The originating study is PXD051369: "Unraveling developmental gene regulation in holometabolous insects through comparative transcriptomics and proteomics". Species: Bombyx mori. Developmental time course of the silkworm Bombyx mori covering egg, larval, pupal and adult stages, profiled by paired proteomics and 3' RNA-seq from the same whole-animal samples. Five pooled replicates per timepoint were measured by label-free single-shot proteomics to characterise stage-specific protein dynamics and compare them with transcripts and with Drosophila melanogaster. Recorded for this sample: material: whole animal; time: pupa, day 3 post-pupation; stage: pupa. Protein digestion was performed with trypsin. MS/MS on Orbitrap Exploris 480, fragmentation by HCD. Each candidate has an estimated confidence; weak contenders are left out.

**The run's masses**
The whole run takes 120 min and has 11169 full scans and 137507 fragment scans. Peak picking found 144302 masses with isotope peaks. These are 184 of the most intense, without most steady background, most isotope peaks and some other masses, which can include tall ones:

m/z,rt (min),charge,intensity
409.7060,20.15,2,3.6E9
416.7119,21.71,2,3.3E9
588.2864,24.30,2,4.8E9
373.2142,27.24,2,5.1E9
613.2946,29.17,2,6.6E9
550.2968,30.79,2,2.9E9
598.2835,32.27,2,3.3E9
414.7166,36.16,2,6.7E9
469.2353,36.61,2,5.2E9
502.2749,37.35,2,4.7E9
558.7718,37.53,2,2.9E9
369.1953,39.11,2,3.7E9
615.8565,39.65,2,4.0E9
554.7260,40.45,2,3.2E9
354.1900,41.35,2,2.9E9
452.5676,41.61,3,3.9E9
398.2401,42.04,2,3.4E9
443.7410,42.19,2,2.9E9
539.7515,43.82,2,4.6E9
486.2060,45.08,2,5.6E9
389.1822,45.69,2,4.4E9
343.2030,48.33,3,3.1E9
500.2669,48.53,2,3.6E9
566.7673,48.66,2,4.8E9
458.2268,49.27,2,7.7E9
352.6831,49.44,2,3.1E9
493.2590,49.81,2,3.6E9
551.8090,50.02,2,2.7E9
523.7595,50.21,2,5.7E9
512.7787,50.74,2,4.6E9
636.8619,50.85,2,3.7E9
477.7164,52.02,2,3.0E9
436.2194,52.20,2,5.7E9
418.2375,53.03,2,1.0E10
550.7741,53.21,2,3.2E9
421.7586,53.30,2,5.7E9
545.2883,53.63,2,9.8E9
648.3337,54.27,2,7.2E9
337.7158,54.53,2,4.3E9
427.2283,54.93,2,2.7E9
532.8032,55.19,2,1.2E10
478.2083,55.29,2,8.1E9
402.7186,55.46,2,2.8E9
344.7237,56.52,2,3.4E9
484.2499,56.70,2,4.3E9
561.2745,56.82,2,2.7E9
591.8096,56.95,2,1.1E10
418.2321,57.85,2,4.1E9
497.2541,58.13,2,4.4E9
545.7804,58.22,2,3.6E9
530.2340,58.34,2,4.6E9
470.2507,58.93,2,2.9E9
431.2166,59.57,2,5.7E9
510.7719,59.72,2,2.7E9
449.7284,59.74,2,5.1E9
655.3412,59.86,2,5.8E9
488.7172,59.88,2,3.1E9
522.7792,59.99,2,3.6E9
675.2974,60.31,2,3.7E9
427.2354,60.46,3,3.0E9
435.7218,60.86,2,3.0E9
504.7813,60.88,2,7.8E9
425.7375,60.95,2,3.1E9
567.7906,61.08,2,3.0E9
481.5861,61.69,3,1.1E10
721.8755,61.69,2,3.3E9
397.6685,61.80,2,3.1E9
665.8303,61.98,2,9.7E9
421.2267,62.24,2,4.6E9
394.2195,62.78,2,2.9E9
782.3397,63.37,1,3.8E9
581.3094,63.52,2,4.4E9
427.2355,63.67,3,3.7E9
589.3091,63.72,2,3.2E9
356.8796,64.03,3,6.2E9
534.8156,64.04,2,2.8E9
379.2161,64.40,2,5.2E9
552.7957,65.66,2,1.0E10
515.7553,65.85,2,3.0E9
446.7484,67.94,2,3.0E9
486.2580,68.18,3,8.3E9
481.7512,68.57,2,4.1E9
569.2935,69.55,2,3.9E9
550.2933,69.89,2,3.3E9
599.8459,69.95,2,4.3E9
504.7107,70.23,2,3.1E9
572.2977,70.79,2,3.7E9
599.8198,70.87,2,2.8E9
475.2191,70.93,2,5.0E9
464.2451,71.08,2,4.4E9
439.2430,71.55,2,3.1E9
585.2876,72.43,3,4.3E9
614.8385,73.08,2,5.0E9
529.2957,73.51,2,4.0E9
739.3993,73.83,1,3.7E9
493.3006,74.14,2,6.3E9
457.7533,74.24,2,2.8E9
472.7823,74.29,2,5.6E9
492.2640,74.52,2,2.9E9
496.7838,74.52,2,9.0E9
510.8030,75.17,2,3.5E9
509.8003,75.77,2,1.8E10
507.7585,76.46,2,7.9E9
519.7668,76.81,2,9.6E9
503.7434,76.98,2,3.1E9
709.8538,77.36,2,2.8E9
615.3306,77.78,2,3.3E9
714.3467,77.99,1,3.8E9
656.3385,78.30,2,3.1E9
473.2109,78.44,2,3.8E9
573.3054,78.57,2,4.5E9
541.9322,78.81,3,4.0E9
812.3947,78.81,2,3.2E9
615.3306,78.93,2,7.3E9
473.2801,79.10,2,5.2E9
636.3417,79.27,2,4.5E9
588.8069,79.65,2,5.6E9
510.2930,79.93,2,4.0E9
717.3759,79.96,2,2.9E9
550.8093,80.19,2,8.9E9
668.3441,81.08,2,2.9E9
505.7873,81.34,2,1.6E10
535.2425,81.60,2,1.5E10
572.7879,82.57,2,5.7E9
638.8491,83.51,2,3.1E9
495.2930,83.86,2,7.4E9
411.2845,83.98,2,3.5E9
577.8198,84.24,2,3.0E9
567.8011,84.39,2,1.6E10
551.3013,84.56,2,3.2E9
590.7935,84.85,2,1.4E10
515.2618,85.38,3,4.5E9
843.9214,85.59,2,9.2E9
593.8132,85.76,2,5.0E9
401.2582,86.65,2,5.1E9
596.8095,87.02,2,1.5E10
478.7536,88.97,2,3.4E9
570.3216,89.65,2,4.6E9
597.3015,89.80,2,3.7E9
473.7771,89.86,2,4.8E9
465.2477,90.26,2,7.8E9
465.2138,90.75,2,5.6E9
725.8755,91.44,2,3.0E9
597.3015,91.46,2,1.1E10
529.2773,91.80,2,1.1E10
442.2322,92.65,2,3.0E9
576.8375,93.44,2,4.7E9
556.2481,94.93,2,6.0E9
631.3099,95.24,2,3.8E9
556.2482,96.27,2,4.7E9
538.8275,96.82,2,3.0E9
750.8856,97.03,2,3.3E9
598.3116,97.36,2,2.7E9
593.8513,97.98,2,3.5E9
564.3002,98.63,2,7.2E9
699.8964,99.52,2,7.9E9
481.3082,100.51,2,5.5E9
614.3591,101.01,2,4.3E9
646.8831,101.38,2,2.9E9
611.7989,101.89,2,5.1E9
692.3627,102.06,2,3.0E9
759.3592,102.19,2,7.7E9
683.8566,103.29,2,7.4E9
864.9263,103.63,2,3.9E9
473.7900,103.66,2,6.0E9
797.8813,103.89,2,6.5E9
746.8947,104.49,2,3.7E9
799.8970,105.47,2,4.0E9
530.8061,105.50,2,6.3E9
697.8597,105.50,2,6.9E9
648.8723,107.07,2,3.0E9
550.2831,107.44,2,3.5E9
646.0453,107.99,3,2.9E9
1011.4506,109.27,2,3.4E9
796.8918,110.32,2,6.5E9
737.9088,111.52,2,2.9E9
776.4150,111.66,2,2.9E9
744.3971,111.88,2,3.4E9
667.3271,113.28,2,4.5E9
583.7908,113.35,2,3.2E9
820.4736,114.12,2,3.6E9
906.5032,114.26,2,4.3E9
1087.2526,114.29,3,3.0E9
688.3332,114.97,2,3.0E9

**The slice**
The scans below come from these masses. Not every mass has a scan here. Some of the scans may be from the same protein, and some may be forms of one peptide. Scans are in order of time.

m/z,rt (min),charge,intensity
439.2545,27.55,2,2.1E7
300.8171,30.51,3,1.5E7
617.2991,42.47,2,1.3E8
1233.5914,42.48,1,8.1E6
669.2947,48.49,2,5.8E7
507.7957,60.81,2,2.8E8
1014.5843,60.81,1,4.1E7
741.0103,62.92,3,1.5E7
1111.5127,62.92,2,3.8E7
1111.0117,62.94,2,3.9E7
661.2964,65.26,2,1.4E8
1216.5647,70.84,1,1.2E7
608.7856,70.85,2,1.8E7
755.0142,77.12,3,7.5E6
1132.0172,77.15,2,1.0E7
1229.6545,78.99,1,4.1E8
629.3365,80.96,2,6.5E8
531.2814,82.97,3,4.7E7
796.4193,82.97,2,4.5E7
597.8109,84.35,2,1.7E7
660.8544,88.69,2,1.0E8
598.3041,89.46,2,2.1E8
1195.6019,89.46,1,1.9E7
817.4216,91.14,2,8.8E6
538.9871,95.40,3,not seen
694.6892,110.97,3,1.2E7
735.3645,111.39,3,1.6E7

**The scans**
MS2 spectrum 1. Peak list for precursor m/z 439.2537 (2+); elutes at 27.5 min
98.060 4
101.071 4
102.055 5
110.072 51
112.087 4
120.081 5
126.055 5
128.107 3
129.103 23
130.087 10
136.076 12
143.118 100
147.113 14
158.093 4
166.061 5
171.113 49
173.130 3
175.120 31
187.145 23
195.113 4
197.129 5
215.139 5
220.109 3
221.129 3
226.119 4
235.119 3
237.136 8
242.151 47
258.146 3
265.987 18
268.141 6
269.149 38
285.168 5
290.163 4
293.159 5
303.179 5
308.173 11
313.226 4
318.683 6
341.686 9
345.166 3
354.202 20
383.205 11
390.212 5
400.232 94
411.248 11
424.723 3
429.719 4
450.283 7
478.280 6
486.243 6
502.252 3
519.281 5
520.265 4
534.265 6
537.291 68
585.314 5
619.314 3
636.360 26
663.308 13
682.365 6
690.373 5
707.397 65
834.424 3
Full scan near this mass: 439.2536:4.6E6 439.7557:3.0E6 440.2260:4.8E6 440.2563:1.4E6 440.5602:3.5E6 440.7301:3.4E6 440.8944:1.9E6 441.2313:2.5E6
Peptide matches:
- GIAVHPQR: 0.99
Source protein: Nidogen (100286769, A0A8R2G7Q2)
Peaks accounted for: 101.071 (immonium Q) | 110.072 (immonium H) | 112.087 (immonium R-NH3) | 143.118 (a2) | 158.093 (y1-NH3) | 171.113 (b2) | 175.120 (y1) | 226.119 (internal PQ) | 235.119 (internal HP) | 237.136 (internal VH) | 242.151 (b3) | 269.149 (y4^2) | 285.168 (y2-H2O) | 303.179 (y2) | 308.173 (internal AVH) | 318.683 (y5^2) | 354.202 (y6^2) | 383.205 (y3-NH3) | 400.232 (y3) | 450.283 (a5) | 478.280 (b5) | 519.281 (y4-H2O) | 520.265 (y4-NH3) | 537.291 (y4) | 636.360 (y5) | 690.373 (y6-NH3) | 707.397 (y6)

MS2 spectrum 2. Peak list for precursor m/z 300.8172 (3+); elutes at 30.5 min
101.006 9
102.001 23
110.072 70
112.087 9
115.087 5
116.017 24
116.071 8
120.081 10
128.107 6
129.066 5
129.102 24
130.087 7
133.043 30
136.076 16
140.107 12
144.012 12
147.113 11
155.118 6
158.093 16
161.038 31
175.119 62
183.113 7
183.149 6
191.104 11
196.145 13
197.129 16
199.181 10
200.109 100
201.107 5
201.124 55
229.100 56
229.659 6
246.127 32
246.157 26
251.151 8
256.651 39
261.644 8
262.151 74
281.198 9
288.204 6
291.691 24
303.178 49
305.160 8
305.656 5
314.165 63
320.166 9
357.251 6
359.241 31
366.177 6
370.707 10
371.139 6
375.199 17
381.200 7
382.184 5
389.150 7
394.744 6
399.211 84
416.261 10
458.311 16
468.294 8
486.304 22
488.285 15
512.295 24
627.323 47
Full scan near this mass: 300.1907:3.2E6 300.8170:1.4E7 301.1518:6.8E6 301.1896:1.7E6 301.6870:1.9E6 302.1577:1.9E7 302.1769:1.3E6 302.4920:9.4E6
Peptide matches:
- C[+57.0215]IDLHSR: 0.99
Source protein: Nidogen (100286769, A0A8R2G7Q2)
Peaks accounted for: 110.072 (immonium H) | 112.087 (immonium R-NH3) | 133.043 (a1) | 158.093 (y1-NH3) | 175.119 (y1) | 191.104 (y3-H2O^2) | 200.109 (y3^2) | 246.127 (a2) | 251.151 (internal LH) | 256.651 (y4^2) | 262.151 (y2) | 305.160 (y5-H2O^2) | 314.165 (y5^2) | 366.177 (internal DLH) | 370.707 (y6^2) | 371.139 (b3-H2O) | 381.200 (y3-H2O) | 382.184 (y3-NH3) | 389.150 (b3) | 399.211 (y3) | 512.295 (y4) | 627.323 (y5)

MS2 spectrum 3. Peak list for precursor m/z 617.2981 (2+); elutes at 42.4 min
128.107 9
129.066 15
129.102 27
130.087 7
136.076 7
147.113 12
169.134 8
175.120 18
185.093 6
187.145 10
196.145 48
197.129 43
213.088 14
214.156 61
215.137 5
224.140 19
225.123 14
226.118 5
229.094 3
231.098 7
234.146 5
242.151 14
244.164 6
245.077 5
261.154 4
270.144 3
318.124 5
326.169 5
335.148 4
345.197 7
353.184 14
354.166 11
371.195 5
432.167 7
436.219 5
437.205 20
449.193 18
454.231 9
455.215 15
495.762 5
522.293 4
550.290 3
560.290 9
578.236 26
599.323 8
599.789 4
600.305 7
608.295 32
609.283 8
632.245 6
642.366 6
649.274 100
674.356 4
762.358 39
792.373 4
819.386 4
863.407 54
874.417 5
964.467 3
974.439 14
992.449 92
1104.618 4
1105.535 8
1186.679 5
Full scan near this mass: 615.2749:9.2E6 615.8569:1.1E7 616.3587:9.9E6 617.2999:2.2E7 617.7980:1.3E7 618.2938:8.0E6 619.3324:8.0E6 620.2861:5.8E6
Peptide matches:
- QIETIAENC[+57.0215]R: 0.99
Source protein: Nidogen (100286769, A0A8R2G7Q2)
Peaks accounted for: 175.120 (y1) | 213.088 (internal ET-H2O) | 214.156 (a2) | 224.140 (b2-H2O) | 225.123 (b2-NH3) | 231.098 (internal ET) | 242.151 (b2) | 318.124 (y2-NH3) | 335.148 (y2) | 353.184 (b3-H2O) | 354.166 (b3-NH3) | 371.195 (b3) | 432.167 (y3-NH3) | 449.193 (y3) | 454.231 (b4-H2O) | 455.215 (b4-NH3) | 578.236 (y4) | 608.295 (prec-H2O^2) | 632.245 (y5-NH3) | 649.274 (y5) | 762.358 (y6) | 863.407 (y7) | 974.439 (y8-H2O) | 992.449 (y8) | 1105.535 (y9)

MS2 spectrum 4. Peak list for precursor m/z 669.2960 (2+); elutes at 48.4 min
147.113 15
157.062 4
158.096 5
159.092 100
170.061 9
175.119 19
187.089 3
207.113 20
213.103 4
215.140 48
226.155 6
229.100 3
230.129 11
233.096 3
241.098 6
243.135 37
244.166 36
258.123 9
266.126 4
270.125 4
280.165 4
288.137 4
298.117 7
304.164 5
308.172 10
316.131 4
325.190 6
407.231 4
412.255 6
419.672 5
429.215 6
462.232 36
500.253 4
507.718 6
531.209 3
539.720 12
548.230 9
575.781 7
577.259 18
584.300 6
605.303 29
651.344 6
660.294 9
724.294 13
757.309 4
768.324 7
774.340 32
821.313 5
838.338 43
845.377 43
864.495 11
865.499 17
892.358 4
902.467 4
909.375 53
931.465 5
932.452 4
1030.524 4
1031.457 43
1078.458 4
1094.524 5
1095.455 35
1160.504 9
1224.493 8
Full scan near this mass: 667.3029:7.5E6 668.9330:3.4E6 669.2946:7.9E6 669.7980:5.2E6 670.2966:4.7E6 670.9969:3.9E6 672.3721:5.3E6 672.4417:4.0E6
Peptide matches:
- IEWANM[+15.9949]DGTER: 0.99
Source protein: Nidogen (100286769, A0A8R2G7Q2)
Peaks accounted for: 159.092 (immonium W) | 175.119 (y1) | 215.140 (a2) | 230.129 (internal WA-CO) | 243.135 (b2) | 258.123 (internal WA) | 288.137 (internal EW-CO) | 298.117 (internal EW-H2O) | 304.164 (y2) | 316.131 (internal EW) | 419.672 (y7^2) | 429.215 (b3) | 462.232 (y4) | 500.253 (b4) | 539.720 (y9-NH3^2) | 548.230 (y9^2) | 577.259 (y5) | 660.294 (prec-H2O^2) | 724.294 (y6) | 774.340 (y7-CH4SO) | 821.313 (y7-NH3) | 838.338 (y7) | 845.377 (y8-CH4SO) | 909.375 (y8) | 1031.457 (y9-CH4SO) | 1095.455 (y9) | 1160.504 (y10-CH4SO) | 1224.493 (y10)

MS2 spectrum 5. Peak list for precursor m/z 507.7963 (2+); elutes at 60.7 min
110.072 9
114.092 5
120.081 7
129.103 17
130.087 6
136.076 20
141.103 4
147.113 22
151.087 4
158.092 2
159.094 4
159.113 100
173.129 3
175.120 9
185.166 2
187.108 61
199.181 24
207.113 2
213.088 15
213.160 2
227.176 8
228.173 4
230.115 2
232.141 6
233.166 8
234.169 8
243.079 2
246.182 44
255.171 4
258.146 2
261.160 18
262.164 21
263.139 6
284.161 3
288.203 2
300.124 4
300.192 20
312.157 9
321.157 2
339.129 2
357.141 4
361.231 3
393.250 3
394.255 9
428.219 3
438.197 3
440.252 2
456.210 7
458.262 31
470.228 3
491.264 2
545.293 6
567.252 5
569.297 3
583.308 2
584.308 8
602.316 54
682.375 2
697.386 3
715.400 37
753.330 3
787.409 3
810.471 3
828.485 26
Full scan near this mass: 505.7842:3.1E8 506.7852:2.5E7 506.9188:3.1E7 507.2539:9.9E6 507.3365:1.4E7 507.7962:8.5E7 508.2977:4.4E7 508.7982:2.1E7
Peptide matches:
- SVLLGSPDVK: 0.99
Source protein: Nidogen (100286769, A0A8R2G7Q2)
Peaks accounted for: 129.103 (y1-H2O) | 130.087 (y1-NH3) | 147.113 (y1) | 159.113 (a2) | 185.166 (internal VL-CO) | 187.108 (b2) | 199.181 (internal LL-CO) | 213.088 (internal PD) | 213.160 (internal VL) | 227.176 (internal LL) | 228.173 (y2-H2O) | 246.182 (y2) | 258.146 (internal LGS) | 300.192 (b3) | 312.157 (internal PDV) | 357.141 (internal GSPD) | 440.252 (y4-H2O) | 458.262 (y4) | 545.293 (y5) | 584.308 (y6-H2O) | 602.316 (y6) | 697.386 (y7-H2O) | 715.400 (y7) | 810.471 (y8-H2O) | 828.485 (y8)

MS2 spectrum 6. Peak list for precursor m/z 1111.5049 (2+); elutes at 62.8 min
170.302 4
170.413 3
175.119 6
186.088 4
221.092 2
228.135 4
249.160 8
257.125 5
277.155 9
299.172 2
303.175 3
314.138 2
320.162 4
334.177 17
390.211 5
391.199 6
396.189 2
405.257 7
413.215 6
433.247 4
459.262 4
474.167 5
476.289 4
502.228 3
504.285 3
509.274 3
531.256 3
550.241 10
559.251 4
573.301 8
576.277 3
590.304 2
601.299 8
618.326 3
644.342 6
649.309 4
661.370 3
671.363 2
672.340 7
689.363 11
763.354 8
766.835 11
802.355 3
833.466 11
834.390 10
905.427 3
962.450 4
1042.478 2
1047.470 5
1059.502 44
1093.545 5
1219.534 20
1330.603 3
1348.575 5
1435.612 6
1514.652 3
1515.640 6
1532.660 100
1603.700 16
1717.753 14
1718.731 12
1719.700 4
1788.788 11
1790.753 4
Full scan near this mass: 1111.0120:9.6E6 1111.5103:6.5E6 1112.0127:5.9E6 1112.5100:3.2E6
Peptide matches:
- LYGVANAPSEC[+57.0215]PGAANVC[+57.0215]SQR selected as M+1: 0.90
Source protein: Nidogen (100286769, A0A8R2G7Q2)
Peaks accounted for: 175.119 (y1) | 186.088 (internal AN) | 221.092 (internal YG) | 228.135 (internal GVA) | 249.160 (a2) | 257.125 (internal ANA) | 277.155 (b2) | 303.175 (y2) | 314.138 (internal PSE) | 320.162 (internal YGV) | 334.177 (b3) | 390.211 (y3) | 391.199 (internal YGVA) | 433.247 (b4) | 474.167 (internal PSEC[+57.0215]) | 476.289 (a5) | 504.285 (b5) | 550.241 (y4) | 601.299 (b6-NH3) | 618.326 (b6) | 649.309 (y5) | 661.370 (a7) | 672.340 (b7-NH3) | 689.363 (b7) | 763.354 (y6) | 766.835 (y14^2) | 802.355 (y15^2) | 834.390 (y7) | 905.427 (y8) | 962.450 (y9) | 1042.478 (y10-NH3) | 1059.502 (y10) | 1219.534 (y11) | 1348.575 (y12) | 1435.612 (y13) | 1514.652 (y14-H2O) | 1515.640 (y14-NH3) | 1532.660 (y14) | 1603.700 (y15) | 1717.753 (y16) | 1788.788 (y17)

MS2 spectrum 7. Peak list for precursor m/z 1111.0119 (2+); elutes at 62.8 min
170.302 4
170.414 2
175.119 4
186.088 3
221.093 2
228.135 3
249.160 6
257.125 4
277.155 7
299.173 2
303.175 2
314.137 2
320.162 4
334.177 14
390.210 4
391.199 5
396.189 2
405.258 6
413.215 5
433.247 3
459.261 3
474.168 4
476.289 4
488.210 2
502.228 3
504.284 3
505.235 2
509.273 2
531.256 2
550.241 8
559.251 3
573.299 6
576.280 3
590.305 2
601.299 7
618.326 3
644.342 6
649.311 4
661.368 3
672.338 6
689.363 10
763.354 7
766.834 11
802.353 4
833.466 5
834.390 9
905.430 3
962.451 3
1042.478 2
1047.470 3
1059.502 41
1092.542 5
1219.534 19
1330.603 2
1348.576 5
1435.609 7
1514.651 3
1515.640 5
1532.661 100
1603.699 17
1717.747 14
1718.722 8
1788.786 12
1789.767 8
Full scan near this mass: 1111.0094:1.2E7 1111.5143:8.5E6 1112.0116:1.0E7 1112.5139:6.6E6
Peptide matches:
- LYGVANAPSEC[+57.0215]PGAANVC[+57.0215]SQR: 0.99
Source protein: Nidogen (100286769, A0A8R2G7Q2)
Peaks accounted for: 175.119 (y1) | 186.088 (internal AN) | 221.093 (internal YG) | 228.135 (internal GVA) | 249.160 (a2) | 257.125 (internal ANA) | 277.155 (b2) | 303.175 (y2) | 314.137 (internal PSE) | 320.162 (internal YGV) | 334.177 (b3) | 390.210 (y3) | 391.199 (internal YGVA) | 433.247 (b4) | 474.168 (internal PSEC[+57.0215]) | 476.289 (a5) | 504.284 (b5) | 550.241 (y4) | 601.299 (b6-NH3) | 618.326 (b6) | 649.311 (y5) | 661.368 (a7) | 672.338 (b7-NH3) | 689.363 (b7) | 763.354 (y6) | 766.834 (y14^2) | 802.353 (y15^2) | 834.390 (y7) | 905.430 (y8) | 962.451 (y9) | 1042.478 (y10-NH3) | 1059.502 (y10) | 1219.534 (y11) | 1348.576 (y12) | 1435.609 (y13) | 1514.651 (y14-H2O) | 1515.640 (y14-NH3) | 1532.661 (y14) | 1603.699 (y15) | 1717.747 (y16) | 1788.786 (y17)

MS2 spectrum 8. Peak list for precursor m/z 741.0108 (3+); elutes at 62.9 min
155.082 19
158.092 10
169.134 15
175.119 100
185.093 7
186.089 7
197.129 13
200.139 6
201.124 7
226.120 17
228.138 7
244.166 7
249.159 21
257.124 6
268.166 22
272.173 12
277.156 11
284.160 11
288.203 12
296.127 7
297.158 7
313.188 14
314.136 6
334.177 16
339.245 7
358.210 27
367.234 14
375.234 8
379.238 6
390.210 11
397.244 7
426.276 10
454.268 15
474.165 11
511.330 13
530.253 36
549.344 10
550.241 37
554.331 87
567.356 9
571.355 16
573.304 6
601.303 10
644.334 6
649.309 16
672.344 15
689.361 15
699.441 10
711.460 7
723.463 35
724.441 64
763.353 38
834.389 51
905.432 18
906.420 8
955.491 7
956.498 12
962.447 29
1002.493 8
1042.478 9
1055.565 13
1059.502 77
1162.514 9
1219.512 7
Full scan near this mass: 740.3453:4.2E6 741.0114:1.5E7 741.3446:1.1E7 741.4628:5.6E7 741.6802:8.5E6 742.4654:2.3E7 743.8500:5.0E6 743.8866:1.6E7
Same neutral mass as scan 7, at another charge and at about the same time. Shared peaks include scan 7's y3, y4, y5, y6, y7, y8, y9 and y10.
Peptide matches:
- LYGVANAPSEC[+57.0215]PGAANVC[+57.0215]SQR: 0.99
Source protein: Nidogen (100286769, A0A8R2G7Q2)
Peaks accounted for: 155.082 (internal PG) | 158.092 (y1-NH3) | 175.119 (y1) | 185.093 (internal PS) | 186.089 (internal AN) | 226.120 (internal PGA) | 249.159 (a2) | 257.124 (internal ANA) | 277.156 (b2) | 296.127 (internal PSE-H2O) | 297.158 (internal PGAA) | 314.136 (internal PSE) | 334.177 (b3) | 390.210 (y3) | 474.165 (internal PSEC[+57.0215]) | 530.253 (y10^2) | 550.241 (y4) | 601.303 (b6-NH3) | 649.309 (y5) | 672.344 (b7-NH3) | 689.361 (b7) | 763.353 (y6) | 834.389 (y7) | 905.432 (y8) | 962.447 (y9) | 1002.493 (b10) | 1042.478 (y10-NH3) | 1059.502 (y10) | 1162.514 (b11)

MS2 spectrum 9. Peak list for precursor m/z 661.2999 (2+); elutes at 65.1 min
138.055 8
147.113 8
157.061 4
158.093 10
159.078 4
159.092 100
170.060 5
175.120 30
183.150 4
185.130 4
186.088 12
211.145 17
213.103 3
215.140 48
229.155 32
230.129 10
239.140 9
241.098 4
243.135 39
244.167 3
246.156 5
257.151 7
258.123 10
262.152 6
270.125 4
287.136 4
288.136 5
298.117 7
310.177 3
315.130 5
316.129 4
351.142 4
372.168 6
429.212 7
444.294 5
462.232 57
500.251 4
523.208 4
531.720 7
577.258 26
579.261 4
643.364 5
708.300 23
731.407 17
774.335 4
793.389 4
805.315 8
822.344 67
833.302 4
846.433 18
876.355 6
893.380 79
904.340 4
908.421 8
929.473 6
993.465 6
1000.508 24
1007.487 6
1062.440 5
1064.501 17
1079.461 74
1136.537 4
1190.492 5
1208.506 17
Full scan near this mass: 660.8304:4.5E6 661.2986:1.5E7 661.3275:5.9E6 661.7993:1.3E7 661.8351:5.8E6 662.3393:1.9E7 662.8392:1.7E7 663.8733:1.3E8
Against scan 4, the neutral mass is about 15.99 Da lighter. Shared peaks include scan 4's b2, b3, b4, y1, y4 and y5. Moved by the same mass: that scan's y6 to 708.300, y7 to 822.344, y8 to 893.380, y9 to 1079.461, y10 to 1208.506.
Peptide matches:
- IEWANMDGTER: 0.99
Source protein: Nidogen (100286769, A0A8R2G7Q2)
Peaks accounted for: 158.093 (y1-NH3) | 159.078 (internal GT) | 159.092 (immonium W) | 175.120 (y1) | 186.088 (internal AN) | 215.140 (a2) | 230.129 (internal WA-CO) | 243.135 (b2) | 258.123 (internal WA) | 287.136 (y2-NH3) | 288.136 (internal EW-CO) | 298.117 (internal EW-H2O) | 316.129 (internal EW) | 372.168 (internal WAN) | 429.212 (b3) | 462.232 (y4) | 500.251 (b4) | 531.720 (y9-NH3^2) | 577.258 (y5) | 708.300 (y6) | 805.315 (y7-NH3) | 822.344 (y7) | 876.355 (y8-NH3) | 893.380 (y8) | 1062.440 (y9-NH3) | 1079.461 (y9) | 1190.492 (y10-H2O) | 1208.506 (y10)

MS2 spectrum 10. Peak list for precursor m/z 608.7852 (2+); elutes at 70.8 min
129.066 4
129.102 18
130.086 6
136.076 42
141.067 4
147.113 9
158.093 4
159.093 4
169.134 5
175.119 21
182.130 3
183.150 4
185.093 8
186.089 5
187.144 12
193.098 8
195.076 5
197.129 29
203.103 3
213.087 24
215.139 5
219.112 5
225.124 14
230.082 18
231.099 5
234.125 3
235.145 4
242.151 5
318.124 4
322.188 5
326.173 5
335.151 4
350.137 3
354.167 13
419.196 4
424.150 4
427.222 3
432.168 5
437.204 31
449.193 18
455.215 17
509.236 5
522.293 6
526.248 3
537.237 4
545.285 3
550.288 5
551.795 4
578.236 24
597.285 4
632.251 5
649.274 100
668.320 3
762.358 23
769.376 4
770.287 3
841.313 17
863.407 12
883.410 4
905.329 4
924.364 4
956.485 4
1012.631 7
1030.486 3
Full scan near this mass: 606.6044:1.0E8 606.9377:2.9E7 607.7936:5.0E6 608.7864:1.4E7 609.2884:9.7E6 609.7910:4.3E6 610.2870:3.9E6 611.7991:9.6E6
Relative to scan 3, this peptide measures about 17.03 Da lighter. Shared peaks include scan 3's y1, y2, y3, y4, y5, y6 and y7. Shifted by that mass: scan 3's b2 to 225.124, b3 to 354.167.
Peptide matches:
- [-17.0265]-QIETIAENC[+57.0215]R: 0.99
Source protein: Nidogen (100286769, A0A8R2G7Q2)
Peaks accounted for: 158.093 (y1-NH3) | 175.119 (y1) | 187.144 (internal TI-CO) | 197.129 (a2) | 203.103 (internal ET-CO) | 213.087 (internal ET-H2O) | 215.139 (internal TI) | 225.124 (b2) | 231.099 (internal ET) | 318.124 (y2-NH3) | 326.173 (a3) | 335.151 (y2) | 354.167 (b3) | 427.222 (a4) | 432.168 (y3-NH3) | 437.204 (b4-H2O) | 449.193 (y3) | 455.215 (b4) | 550.288 (b5-H2O) | 578.236 (y4) | 632.251 (y5-NH3) | 649.274 (y5) | 762.358 (y6) | 863.407 (y7)

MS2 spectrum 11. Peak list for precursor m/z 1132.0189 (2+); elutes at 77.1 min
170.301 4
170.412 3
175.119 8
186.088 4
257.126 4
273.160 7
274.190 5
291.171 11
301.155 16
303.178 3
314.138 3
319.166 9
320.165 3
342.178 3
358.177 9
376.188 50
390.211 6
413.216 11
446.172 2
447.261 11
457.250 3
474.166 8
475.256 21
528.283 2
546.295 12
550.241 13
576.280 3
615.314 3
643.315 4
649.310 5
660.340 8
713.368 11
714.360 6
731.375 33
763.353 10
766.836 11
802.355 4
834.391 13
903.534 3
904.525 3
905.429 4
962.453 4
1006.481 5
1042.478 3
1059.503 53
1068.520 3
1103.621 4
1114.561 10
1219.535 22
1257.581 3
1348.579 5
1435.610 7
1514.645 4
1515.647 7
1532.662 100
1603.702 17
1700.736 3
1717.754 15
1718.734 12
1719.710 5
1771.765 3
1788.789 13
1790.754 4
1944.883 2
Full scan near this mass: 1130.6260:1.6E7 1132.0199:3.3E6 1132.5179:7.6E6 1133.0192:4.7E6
Peptide matches:
- [+42.0106]-LYGVANAPSEC[+57.0215]PGAANVC[+57.0215]SQR: 0.35
- something else: 0.65
Source protein: Nidogen (100286769, A0A8R2G7Q2), if the peptide is right
Peaks accounted for: 175.119 (y1) | 186.088 (internal AN) | 257.126 (internal ANA) | 291.171 (a2) | 301.155 (b2-H2O) | 303.178 (y2) | 314.138 (internal PSE) | 319.166 (b2) | 342.178 (internal GVAN) | 358.177 (b3-H2O) | 376.188 (b3) | 390.211 (y3) | 447.261 (a4) | 457.250 (b4-H2O) | 474.166 (internal PSEC[+57.0215]) | 475.256 (b4) | 528.283 (b5-H2O) | 546.295 (b5) | 550.241 (y4) | 643.315 (b6-NH3) | 649.310 (y5) | 660.340 (b6) | 713.368 (b7-H2O) | 731.375 (b7) | 763.353 (y6) | 766.836 (y14^2) | 802.355 (y15^2) | 834.391 (y7) | 905.429 (y8) | 962.453 (y9) | 1042.478 (y10-NH3) | 1059.503 (y10) | 1219.535 (y11) | 1348.579 (y12) | 1435.610 (y13) | 1514.645 (y14-H2O) | 1515.647 (y14-NH3) | 1532.662 (y14) | 1603.702 (y15) | 1717.754 (y16) | 1771.765 (y17-NH3) | 1788.789 (y17) | 1944.883 (y19)

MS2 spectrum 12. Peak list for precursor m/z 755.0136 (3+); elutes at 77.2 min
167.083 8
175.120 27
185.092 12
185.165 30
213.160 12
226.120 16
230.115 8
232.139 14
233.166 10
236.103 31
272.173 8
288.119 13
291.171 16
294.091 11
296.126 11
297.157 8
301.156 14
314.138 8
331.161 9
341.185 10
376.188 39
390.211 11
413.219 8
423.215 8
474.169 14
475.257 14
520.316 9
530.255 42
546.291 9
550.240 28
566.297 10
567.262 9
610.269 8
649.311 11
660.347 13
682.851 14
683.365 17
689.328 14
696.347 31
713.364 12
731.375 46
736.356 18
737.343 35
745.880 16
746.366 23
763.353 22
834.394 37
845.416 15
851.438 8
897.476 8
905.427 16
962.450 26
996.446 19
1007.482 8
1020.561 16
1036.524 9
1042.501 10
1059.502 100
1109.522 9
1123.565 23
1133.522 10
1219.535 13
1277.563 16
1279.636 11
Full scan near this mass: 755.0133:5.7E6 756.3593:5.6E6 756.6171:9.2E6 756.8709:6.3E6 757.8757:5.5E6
Relative to scan 8, this peptide measures about 42.01 Da heavier. The peaks in common include scan 8's y4, y5, y6, y7, y8, y9, y10 and y10^2. Moved by the same mass: scan 8's b3 to 376.188, b7 to 731.375.
Peptide matches:
- [+42.0106]-LYGVANAPSEC[+57.0215]PGAANVC[+57.0215]SQR: 0.90
Source protein: Nidogen (100286769, A0A8R2G7Q2)
Peaks accounted for: 167.083 (internal PS-H2O) | 175.120 (y1) | 185.092 (internal PS) | 226.120 (internal PGA) | 291.171 (a2) | 296.126 (internal PSE-H2O) | 297.157 (internal PGAA) | 301.156 (b2-H2O) | 314.138 (internal PSE) | 376.188 (b3) | 390.211 (y3) | 474.169 (internal PSEC[+57.0215]) | 475.257 (b4) | 530.255 (y10^2) | 546.291 (b5) | 550.240 (y4) | 610.269 (y11^2) | 649.311 (y5) | 713.364 (b7-H2O) | 731.375 (b7) | 763.353 (y6) | 834.394 (y7) | 905.427 (y8) | 962.450 (y9) | 1059.502 (y10) | 1219.535 (y11)

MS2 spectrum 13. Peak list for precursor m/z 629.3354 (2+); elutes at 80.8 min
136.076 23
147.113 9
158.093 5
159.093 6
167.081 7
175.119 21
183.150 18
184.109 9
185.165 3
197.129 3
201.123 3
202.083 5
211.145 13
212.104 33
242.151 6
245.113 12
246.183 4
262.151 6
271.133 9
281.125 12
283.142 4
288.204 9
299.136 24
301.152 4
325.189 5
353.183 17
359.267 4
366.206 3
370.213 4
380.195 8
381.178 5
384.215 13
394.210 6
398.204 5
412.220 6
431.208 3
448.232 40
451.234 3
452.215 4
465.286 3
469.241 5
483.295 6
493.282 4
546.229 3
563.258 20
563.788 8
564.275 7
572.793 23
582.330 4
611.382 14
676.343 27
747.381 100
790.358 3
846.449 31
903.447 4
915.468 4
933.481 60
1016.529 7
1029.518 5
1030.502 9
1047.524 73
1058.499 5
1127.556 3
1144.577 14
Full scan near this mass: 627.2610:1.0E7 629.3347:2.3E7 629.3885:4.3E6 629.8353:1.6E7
Peptide matches:
- LPNSVAIDWSR: 0.99
Source protein: Nidogen (100286769, A0A8R2G7Q2)
Peaks accounted for: 158.093 (y1-NH3) | 159.093 (immonium W) | 175.119 (y1) | 183.150 (a2) | 184.109 (internal PN-CO) | 202.083 (internal NS) | 211.145 (b2) | 212.104 (internal PN) | 262.151 (y2) | 281.125 (internal PNS-H2O) | 283.142 (internal NSV-H2O) | 299.136 (internal PNS) | 301.152 (internal NSV) | 325.189 (b3) | 394.210 (b4-H2O) | 398.204 (internal PNSV) | 412.220 (b4) | 431.208 (y3-NH3) | 448.232 (y3) | 469.241 (internal PNSVA) | 493.282 (b5-H2O) | 546.229 (y4-NH3) | 563.258 (y4) | 563.788 (y10-H2O^2) | 564.275 (y10-NH3^2) | 572.793 (y10^2) | 582.330 (b6) | 676.343 (y5) | 747.381 (y6) | 846.449 (y7) | 915.468 (y8-H2O) | 933.481 (y8) | 1029.518 (y9-H2O) | 1030.502 (y9-NH3) | 1047.524 (y9) | 1127.556 (y10-NH3) | 1144.577 (y10)

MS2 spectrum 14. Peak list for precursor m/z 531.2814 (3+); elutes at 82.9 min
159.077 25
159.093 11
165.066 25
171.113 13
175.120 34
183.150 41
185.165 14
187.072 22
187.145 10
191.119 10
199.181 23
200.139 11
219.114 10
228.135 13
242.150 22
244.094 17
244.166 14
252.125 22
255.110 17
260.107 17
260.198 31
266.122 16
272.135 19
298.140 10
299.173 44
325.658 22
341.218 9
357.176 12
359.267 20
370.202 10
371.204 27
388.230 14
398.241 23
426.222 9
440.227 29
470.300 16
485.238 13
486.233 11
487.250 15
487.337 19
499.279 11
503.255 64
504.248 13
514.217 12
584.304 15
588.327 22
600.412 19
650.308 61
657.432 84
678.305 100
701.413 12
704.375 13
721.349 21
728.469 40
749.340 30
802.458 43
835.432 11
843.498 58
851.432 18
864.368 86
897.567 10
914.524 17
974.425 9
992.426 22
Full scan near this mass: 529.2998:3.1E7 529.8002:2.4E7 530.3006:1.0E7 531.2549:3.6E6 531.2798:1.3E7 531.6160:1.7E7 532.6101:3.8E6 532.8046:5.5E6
Peptide matches:
- DRVC[+57.0215]FADAGLQVIK: 0.99
Source protein: Nidogen (100286769, A0A8R2G7Q2)
Peaks accounted for: 159.077 (internal AD-CO) | 171.113 (internal GL) | 187.072 (internal AD) | 191.119 (internal FA-CO) | 200.139 (internal QV-CO) | 219.114 (internal FA) | 228.135 (internal QV) | 242.150 (internal LQ) | 244.094 (internal DAG) | 244.166 (y4^2) | 255.110 (b2-NH3) | 260.107 (internal VC[+57.0215]) | 260.198 (y2) | 266.122 (b4^2) | 272.135 (b2) | 299.173 (internal GLQ) | 341.218 (internal LQV) | 357.176 (internal DAGL) | 359.267 (y3) | 371.204 (b3) | 398.241 (internal GLQV) | 470.300 (y4-NH3) | 600.412 (y5) | 650.308 (a5) | 657.432 (y6) | 678.305 (b5) | 721.349 (a6) | 728.469 (y7) | 749.340 (b6) | 843.498 (y8) | 864.368 (b7) | 914.524 (y9) | 974.425 (b9-H2O) | 992.426 (b9)

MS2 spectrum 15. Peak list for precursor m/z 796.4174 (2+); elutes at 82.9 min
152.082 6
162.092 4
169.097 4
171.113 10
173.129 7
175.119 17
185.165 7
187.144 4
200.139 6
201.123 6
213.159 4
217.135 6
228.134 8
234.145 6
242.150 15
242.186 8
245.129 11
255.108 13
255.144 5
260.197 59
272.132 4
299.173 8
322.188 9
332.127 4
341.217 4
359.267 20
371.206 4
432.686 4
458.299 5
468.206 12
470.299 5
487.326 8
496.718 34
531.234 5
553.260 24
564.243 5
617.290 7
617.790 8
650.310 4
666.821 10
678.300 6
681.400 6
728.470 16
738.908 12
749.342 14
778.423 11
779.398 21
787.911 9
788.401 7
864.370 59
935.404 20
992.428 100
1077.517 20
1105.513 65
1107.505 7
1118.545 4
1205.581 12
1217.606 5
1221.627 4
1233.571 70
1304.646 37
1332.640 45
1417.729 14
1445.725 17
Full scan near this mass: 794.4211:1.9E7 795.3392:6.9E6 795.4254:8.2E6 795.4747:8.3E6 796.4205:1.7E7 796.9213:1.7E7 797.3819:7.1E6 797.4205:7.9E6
Same neutral mass as scan 14, at another charge and at about the same time. The peaks in common include scan 14's b3, b5, b6, b7, b9, y2, y3 and y7.
Peptide matches:
- DRVC[+57.0215]FADAGLQVIK: 0.99
Source protein: Nidogen (100286769, A0A8R2G7Q2)
Peaks accounted for: 171.113 (internal GL) | 185.165 (internal VI-CO) | 200.139 (internal QV-CO) | 213.159 (internal VI) | 228.134 (internal QV) | 242.150 (internal LQ) | 242.186 (y2-H2O) | 255.108 (b2-NH3) | 260.197 (y2) | 299.173 (internal GLQ) | 341.217 (internal LQV) | 359.267 (y3) | 371.206 (b3) | 432.686 (b7^2) | 468.206 (b8^2) | 470.299 (y4-NH3) | 487.326 (y4) | 496.718 (b9^2) | 531.234 (b4) | 553.260 (b10^2) | 617.290 (b11^2) | 617.790 (b11^2 13C) | 650.310 (a5) | 666.821 (b12^2) | 678.300 (b5) | 728.470 (y7) | 738.908 (y13^2) | 749.342 (b6) | 787.911 (prec-NH3^2) | 864.370 (b7) | 935.404 (b8) | 992.428 (b9) | 1077.517 (a10) | 1105.513 (b10) | 1205.581 (a11) | 1221.627 (y11) | 1233.571 (b11) | 1304.646 (a12) | 1332.640 (b12) | 1417.729 (a13) | 1445.725 (b13)

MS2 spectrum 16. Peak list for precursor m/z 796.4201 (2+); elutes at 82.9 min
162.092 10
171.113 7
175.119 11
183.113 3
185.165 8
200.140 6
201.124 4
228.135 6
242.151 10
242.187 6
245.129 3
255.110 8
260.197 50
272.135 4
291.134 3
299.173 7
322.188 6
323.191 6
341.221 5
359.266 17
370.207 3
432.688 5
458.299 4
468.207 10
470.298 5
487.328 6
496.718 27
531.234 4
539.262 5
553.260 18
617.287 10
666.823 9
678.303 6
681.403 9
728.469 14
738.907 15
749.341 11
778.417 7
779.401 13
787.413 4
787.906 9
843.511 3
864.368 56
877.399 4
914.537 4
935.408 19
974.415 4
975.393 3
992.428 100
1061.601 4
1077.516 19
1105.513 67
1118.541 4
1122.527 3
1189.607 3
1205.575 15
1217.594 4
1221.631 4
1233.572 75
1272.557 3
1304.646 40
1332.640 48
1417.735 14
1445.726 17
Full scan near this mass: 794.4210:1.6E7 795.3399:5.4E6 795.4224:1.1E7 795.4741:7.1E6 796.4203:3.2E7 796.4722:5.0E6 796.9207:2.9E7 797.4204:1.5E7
Same neutral mass as scan 14, in a different charge state and at about the same time. The peaks in common include scan 14's b5, b6, b7, b9, y2, y3, y7 and y9.
Peptide matches:
- DRVC[+57.0215]FADAGLQVIK: 0.99
Source protein: Nidogen (100286769, A0A8R2G7Q2)
Peaks accounted for: 171.113 (internal GL) | 200.140 (internal QV-CO) | 228.135 (internal QV) | 242.151 (internal LQ) | 242.187 (y2-H2O) | 255.110 (b2-NH3) | 260.197 (y2) | 272.135 (b2) | 299.173 (internal GLQ) | 341.221 (internal LQV) | 359.266 (y3) | 370.207 (internal AGLQ) | 432.688 (b7^2) | 468.207 (b8^2) | 470.298 (y4-NH3) | 487.328 (y4) | 496.718 (b9^2) | 531.234 (b4) | 553.260 (b10^2) | 617.287 (b11^2) | 666.823 (b12^2) | 678.303 (b5) | 728.469 (y7) | 738.907 (y13^2) | 749.341 (b6) | 787.413 (prec-H2O^2) | 787.906 (prec-NH3^2) | 864.368 (b7) | 914.537 (y9) | 935.408 (b8) | 974.415 (b9-H2O) | 975.393 (b9-NH3) | 992.428 (b9) | 1061.601 (y10) | 1077.516 (a10) | 1105.513 (b10) | 1205.575 (a11) | 1221.631 (y11) | 1233.572 (b11) | 1304.646 (a12) | 1332.640 (b12) | 1417.735 (a13) | 1445.726 (b13)

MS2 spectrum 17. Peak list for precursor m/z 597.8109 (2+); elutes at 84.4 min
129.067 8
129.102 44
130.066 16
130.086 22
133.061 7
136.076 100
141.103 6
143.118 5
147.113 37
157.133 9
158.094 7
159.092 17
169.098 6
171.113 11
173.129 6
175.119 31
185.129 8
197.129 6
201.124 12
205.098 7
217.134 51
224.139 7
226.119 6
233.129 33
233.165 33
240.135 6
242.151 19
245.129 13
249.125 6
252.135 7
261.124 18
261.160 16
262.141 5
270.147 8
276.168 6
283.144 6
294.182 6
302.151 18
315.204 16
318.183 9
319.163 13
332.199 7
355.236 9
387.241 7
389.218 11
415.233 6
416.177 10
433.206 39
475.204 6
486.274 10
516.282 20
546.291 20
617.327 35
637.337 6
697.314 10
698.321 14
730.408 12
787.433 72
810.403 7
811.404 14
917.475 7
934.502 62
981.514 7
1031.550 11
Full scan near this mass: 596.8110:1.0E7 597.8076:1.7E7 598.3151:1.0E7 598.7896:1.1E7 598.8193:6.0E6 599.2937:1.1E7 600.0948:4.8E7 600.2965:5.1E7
Peptide matches:
- YPFGLAINGDK: 0.99
Source protein: Nidogen (100286769, A0A8R2G7Q2)
Peaks accounted for: 129.102 (y1-H2O) | 130.086 (y1-NH3) | 136.076 (immonium Y) | 143.118 (internal GL-CO) | 147.113 (y1) | 157.133 (internal LA-CO) | 171.113 (internal GL) | 185.129 (internal LA) | 205.098 (internal FG) | 217.134 (internal PF-CO) | 233.129 (a2) | 242.151 (internal GLA) | 245.129 (internal PF) | 261.124 (b2) | 262.141 (y2) | 302.151 (internal PFG) | 318.183 (internal FGL) | 319.163 (y3) | 355.236 (internal GLAI) | 389.218 (internal FGLA) | 415.233 (internal PFGL) | 416.177 (y4-NH3) | 433.206 (y4) | 486.274 (internal PFGLA) | 516.282 (y10^2) | 546.291 (y5) | 617.327 (y6) | 730.408 (y7) | 787.433 (y8) | 917.475 (y9-NH3) | 934.502 (y9) | 1031.550 (y10)

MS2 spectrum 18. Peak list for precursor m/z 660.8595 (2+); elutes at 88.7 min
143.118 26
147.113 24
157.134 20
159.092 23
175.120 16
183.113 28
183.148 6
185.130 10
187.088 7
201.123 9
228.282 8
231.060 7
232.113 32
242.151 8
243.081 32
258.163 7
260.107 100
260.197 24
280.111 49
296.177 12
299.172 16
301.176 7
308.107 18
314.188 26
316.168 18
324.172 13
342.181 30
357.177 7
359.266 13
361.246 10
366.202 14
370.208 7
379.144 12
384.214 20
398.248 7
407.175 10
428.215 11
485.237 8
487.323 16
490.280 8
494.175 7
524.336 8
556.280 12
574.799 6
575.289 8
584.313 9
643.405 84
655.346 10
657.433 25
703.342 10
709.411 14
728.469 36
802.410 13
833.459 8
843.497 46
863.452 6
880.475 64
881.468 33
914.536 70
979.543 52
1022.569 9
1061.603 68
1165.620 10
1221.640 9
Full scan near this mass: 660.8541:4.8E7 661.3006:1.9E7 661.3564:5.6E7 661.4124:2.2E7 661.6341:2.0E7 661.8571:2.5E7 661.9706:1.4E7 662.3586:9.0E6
Against scan 15, the neutral mass is about 271.12 Da lighter. Recurring here: that scan's y2, y3, y4, y7 and y11. Moved by the same mass: that scan's b5 to 407.175 (b3 here).
Peptide matches:
- VC[+57.0215]FADAGLQVIK: 0.90
Source protein: Nidogen (100286769, A0A8R2G7Q2)
Peaks accounted for: 147.113 (y1) | 232.113 (a2) | 242.151 (internal AGL) | 260.107 (b2) | 260.197 (y2) | 299.172 (internal GLQ) | 357.177 (internal DAGL) | 359.266 (y3) | 370.208 (internal AGLQ) | 379.144 (internal C[+57.0215]FA) | 407.175 (b3) | 487.323 (y4) | 494.175 (internal C[+57.0215]FAD) | 657.433 (y6) | 728.469 (y7) | 843.497 (y8) | 914.536 (y9) | 1061.603 (y10) | 1221.640 (y11)

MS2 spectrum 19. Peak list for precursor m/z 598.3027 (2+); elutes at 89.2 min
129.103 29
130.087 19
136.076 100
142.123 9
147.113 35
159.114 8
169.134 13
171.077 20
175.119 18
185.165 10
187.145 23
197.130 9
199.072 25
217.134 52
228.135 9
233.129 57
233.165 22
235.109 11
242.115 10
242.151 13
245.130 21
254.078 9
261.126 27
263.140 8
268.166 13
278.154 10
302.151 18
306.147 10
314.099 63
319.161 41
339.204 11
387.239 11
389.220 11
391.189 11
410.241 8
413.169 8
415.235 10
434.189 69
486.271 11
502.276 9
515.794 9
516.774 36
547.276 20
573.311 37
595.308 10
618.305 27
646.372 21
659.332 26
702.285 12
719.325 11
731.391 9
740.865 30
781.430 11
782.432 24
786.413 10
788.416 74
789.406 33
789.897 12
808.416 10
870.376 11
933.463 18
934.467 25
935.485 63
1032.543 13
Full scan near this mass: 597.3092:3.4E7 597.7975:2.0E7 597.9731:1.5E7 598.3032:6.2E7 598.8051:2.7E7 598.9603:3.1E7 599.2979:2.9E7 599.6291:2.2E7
Relative to scan 17, this peptide measures about 0.98 Da heavier. The peaks in common include that scan's b2, y1 and y3. Shifted by that mass: scan 17's y4 to 434.189, y5 to 547.276, y6 to 618.305, y7 to 731.391, y8 to 788.416.
Peptide matches:
- YPFGLAIN[+0.9840]GDK: 0.99
Source protein: Nidogen (100286769, A0A8R2G7Q2)
Peaks accounted for: 129.103 (y1-H2O) | 130.087 (y1-NH3) | 136.076 (immonium Y) | 147.113 (y1) | 217.134 (internal PF-CO) | 233.129 (a2) | 242.151 (internal GLA) | 245.130 (internal PF) | 261.126 (b2) | 302.151 (internal PFG) | 319.161 (y3) | 389.220 (internal FGLA) | 415.235 (internal PFGL) | 434.189 (y4) | 486.271 (internal PFGLA) | 516.774 (y10^2) | 547.276 (y5) | 618.305 (y6) | 731.391 (y7) | 788.416 (y8) | 934.467 (b9) | 935.485 (y9) | 1032.543 (y10)

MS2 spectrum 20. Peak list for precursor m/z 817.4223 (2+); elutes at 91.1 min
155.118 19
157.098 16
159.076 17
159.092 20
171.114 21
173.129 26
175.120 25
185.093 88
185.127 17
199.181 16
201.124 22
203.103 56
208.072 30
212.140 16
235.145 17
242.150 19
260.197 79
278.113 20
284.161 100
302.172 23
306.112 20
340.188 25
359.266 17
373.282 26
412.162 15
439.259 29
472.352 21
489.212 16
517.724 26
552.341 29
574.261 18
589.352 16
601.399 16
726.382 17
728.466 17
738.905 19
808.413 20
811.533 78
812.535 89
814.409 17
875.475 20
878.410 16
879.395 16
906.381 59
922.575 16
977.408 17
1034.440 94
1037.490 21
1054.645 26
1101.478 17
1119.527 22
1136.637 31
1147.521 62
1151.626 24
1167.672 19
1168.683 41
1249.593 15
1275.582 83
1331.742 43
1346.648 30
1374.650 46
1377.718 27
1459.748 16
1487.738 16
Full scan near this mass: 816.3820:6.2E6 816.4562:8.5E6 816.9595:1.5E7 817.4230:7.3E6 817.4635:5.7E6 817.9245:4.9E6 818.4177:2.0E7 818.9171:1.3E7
Peptide matches: unknown

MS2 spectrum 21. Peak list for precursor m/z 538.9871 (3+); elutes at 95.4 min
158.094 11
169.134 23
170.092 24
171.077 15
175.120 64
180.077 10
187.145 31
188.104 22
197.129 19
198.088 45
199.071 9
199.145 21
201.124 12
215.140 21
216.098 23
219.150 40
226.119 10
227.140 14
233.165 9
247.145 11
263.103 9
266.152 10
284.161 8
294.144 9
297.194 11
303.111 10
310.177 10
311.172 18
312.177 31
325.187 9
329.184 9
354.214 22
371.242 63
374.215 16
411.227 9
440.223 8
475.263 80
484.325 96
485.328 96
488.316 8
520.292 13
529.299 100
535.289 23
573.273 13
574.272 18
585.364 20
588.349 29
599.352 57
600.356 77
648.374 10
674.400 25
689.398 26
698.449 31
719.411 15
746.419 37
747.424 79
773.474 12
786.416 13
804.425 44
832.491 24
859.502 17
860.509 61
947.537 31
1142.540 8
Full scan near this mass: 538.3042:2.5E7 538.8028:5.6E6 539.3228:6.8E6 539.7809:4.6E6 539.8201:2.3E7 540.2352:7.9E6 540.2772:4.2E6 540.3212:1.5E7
Peptide matches:
- TLKIEIIDTITQAR: 0.99
Source protein: Nidogen (100286769, A0A8R2G7Q2)
Peaks accounted for: 158.094 (y1-NH3) | 175.120 (y1) | 187.145 (a2) | 197.129 (b2-H2O) | 215.140 (b2) | 374.215 (y3) | 475.263 (y4) | 585.364 (b5) | 588.349 (y5) | 689.398 (y6) | 698.449 (b6) | 786.416 (y7-H2O) | 804.425 (y7)
Apparently also in the isolation window: FVLALPAGYK, 2+, precursor 539.82. Ions: 247.145 (b2) | 310.177 (y2) | 535.289 (y5) | 648.374 (y6) | 719.411 (y7) | 832.491 (y8)

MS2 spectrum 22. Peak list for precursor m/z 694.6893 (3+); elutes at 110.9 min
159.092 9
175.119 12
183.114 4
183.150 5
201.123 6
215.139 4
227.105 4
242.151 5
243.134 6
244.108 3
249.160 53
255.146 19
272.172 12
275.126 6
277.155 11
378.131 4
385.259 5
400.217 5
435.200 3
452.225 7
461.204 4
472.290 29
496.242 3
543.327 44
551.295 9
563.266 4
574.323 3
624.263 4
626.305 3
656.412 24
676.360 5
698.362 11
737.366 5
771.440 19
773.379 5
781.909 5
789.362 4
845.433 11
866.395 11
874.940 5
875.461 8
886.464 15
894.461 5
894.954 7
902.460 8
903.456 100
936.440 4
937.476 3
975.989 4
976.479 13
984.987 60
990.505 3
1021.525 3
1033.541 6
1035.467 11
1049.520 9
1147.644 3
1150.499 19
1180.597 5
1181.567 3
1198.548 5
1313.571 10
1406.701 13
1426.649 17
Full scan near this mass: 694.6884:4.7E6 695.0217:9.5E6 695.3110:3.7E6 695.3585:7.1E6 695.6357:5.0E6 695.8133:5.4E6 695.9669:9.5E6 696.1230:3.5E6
Peptide matches:
- IYGWRPEFFDDLASLPR: 0.99
Source protein: Sodium/potassium-transporting ATPase subunit beta-2 (A0A8R1WIM0)
Peaks accounted for: 159.092 (immonium W) | 175.119 (y1) | 183.114 (internal SL-H2O) | 201.123 (internal SL) | 227.105 (internal PE) | 244.108 (internal GW) | 249.160 (a2) | 255.146 (y2-NH3) | 272.172 (y2) | 277.155 (b2) | 378.131 (internal FDD) | 385.259 (y3) | 472.290 (y4) | 543.327 (y5) | 656.412 (y6) | 676.360 (b5) | 771.440 (y7) | 781.909 (y13^2) | 874.940 (y14^2) | 886.464 (y8) | 894.461 (y15-H2O^2) | 894.954 (y15-NH3^2) | 902.460 (b7) | 903.456 (y15^2) | 975.989 (y16-H2O^2) | 976.479 (y16-NH3^2) | 984.987 (y16^2) | 1021.525 (a8) | 1033.541 (y9) | 1049.520 (b8) | 1180.597 (y10) | 1406.701 (y12) | 1426.649 (b11)

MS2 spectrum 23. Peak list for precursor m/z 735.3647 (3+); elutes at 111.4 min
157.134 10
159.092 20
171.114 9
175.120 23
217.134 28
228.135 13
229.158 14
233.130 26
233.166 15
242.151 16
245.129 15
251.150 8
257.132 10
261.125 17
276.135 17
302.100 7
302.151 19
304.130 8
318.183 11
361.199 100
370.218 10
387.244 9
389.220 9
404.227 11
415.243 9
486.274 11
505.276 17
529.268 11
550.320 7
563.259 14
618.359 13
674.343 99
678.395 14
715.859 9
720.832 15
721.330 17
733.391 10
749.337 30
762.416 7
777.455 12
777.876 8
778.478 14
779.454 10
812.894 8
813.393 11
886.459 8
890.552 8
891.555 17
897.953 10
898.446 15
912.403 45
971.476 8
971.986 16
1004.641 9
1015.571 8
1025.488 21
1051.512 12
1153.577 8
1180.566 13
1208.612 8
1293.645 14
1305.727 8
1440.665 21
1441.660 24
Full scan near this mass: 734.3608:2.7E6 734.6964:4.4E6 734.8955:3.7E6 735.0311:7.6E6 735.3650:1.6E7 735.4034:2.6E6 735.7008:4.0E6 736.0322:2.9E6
Peptide matches:
- YPFGLAIN[+0.9840]GDKLYWSDWR selected as M+2: 0.90
Source protein: Nidogen (100286769, A0A8R2G7Q2)
Peaks accounted for: 159.092 (immonium W) | 175.120 (y1) | 233.130 (a2) | 242.151 (internal GLA) | 261.125 (b2) | 302.151 (internal PFG) | 318.183 (internal FGL) | 361.199 (y2) | 389.220 (internal FGLA) | 486.274 (internal PFGLA) | 563.259 (y4) | 720.832 (y11^2) | 721.330 (y11^2 13C) | 749.337 (y5) | 762.416 (b7) | 812.894 (y13^2) | 813.393 (y13^2 13C) | 897.953 (y15^2) | 898.446 (y15^2 13C) | 912.403 (y6) | 971.476 (y16^2) | 971.986 (y16^2 13C) | 1025.488 (y7) | 1153.577 (y8) | 1440.665 (y11) | 1441.660 (y11 13C)

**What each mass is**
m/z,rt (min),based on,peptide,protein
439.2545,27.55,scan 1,GIAVHPQR,Nidogen (A0A8R2G7Q2)
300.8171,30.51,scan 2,C[+57.0215]IDLHSR,Nidogen (A0A8R2G7Q2)
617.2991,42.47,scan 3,QIETIAENC[+57.0215]R,Nidogen (A0A8R2G7Q2)
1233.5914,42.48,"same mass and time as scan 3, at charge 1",QIETIAENC[+57.0215]R,Nidogen (A0A8R2G7Q2)
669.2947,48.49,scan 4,IEWANM[+15.9949]DGTER,Nidogen (A0A8R2G7Q2)
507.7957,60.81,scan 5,SVLLGSPDVK,Nidogen (A0A8R2G7Q2)
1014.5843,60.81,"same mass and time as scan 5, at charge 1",SVLLGSPDVK,Nidogen (A0A8R2G7Q2)
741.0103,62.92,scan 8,LYGVANAPSEC[+57.0215]PGAANVC[+57.0215]SQR,Nidogen (A0A8R2G7Q2)
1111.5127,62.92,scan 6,LYGVANAPSEC[+57.0215]PGAANVC[+57.0215]SQR selected as M+1,Nidogen (A0A8R2G7Q2)
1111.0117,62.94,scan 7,LYGVANAPSEC[+57.0215]PGAANVC[+57.0215]SQR,Nidogen (A0A8R2G7Q2)
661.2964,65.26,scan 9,IEWANMDGTER,Nidogen (A0A8R2G7Q2)
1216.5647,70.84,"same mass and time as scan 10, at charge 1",[-17.0265]-QIETIAENC[+57.0215]R,Nidogen (A0A8R2G7Q2)
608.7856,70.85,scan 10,[-17.0265]-QIETIAENC[+57.0215]R,Nidogen (A0A8R2G7Q2)
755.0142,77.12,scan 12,[+42.0106]-LYGVANAPSEC[+57.0215]PGAANVC[+57.0215]SQR,Nidogen (A0A8R2G7Q2)
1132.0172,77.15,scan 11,[+42.0106]-LYGVANAPSEC[+57.0215]PGAANVC[+57.0215]SQR (only a guess),"Nidogen (A0A8R2G7Q2), if the peptide is right"
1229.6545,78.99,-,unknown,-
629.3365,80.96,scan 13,LPNSVAIDWSR,Nidogen (A0A8R2G7Q2)
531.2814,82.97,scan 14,DRVC[+57.0215]FADAGLQVIK,Nidogen (A0A8R2G7Q2)
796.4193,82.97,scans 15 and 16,DRVC[+57.0215]FADAGLQVIK,Nidogen (A0A8R2G7Q2)
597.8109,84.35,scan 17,YPFGLAINGDK,Nidogen (A0A8R2G7Q2)
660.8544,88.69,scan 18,VC[+57.0215]FADAGLQVIK,Nidogen (A0A8R2G7Q2)
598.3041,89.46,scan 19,YPFGLAIN[+0.9840]GDK,Nidogen (A0A8R2G7Q2)
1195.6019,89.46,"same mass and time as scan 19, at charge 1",YPFGLAIN[+0.9840]GDK,Nidogen (A0A8R2G7Q2)
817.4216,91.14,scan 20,unknown,-
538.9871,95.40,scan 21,TLKIEIIDTITQAR,Nidogen (A0A8R2G7Q2)
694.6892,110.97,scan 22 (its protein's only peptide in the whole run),IYGWRPEFFDDLASLPR,Sodium/potassium-transporting ATPase subunit beta-2 (A0A8R1WIM0) (rests on one peptide)
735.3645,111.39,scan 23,YPFGLAIN[+0.9840]GDKLYWSDWR selected as M+2,Nidogen (A0A8R2G7Q2)

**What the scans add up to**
- Scans 1, 2, 3, 4, 5, 6, 7, 8, 9, 10, 12, 13, 14, 15, 16, 17, 18, 19, 21 and 23: 12 peptides of Nidogen (100286769, A0A8R2G7Q2). These scans cover residues 1122-1129, 1144-1238 and 1250-1270 of its 1299 residues. Scan 11 may belong here too.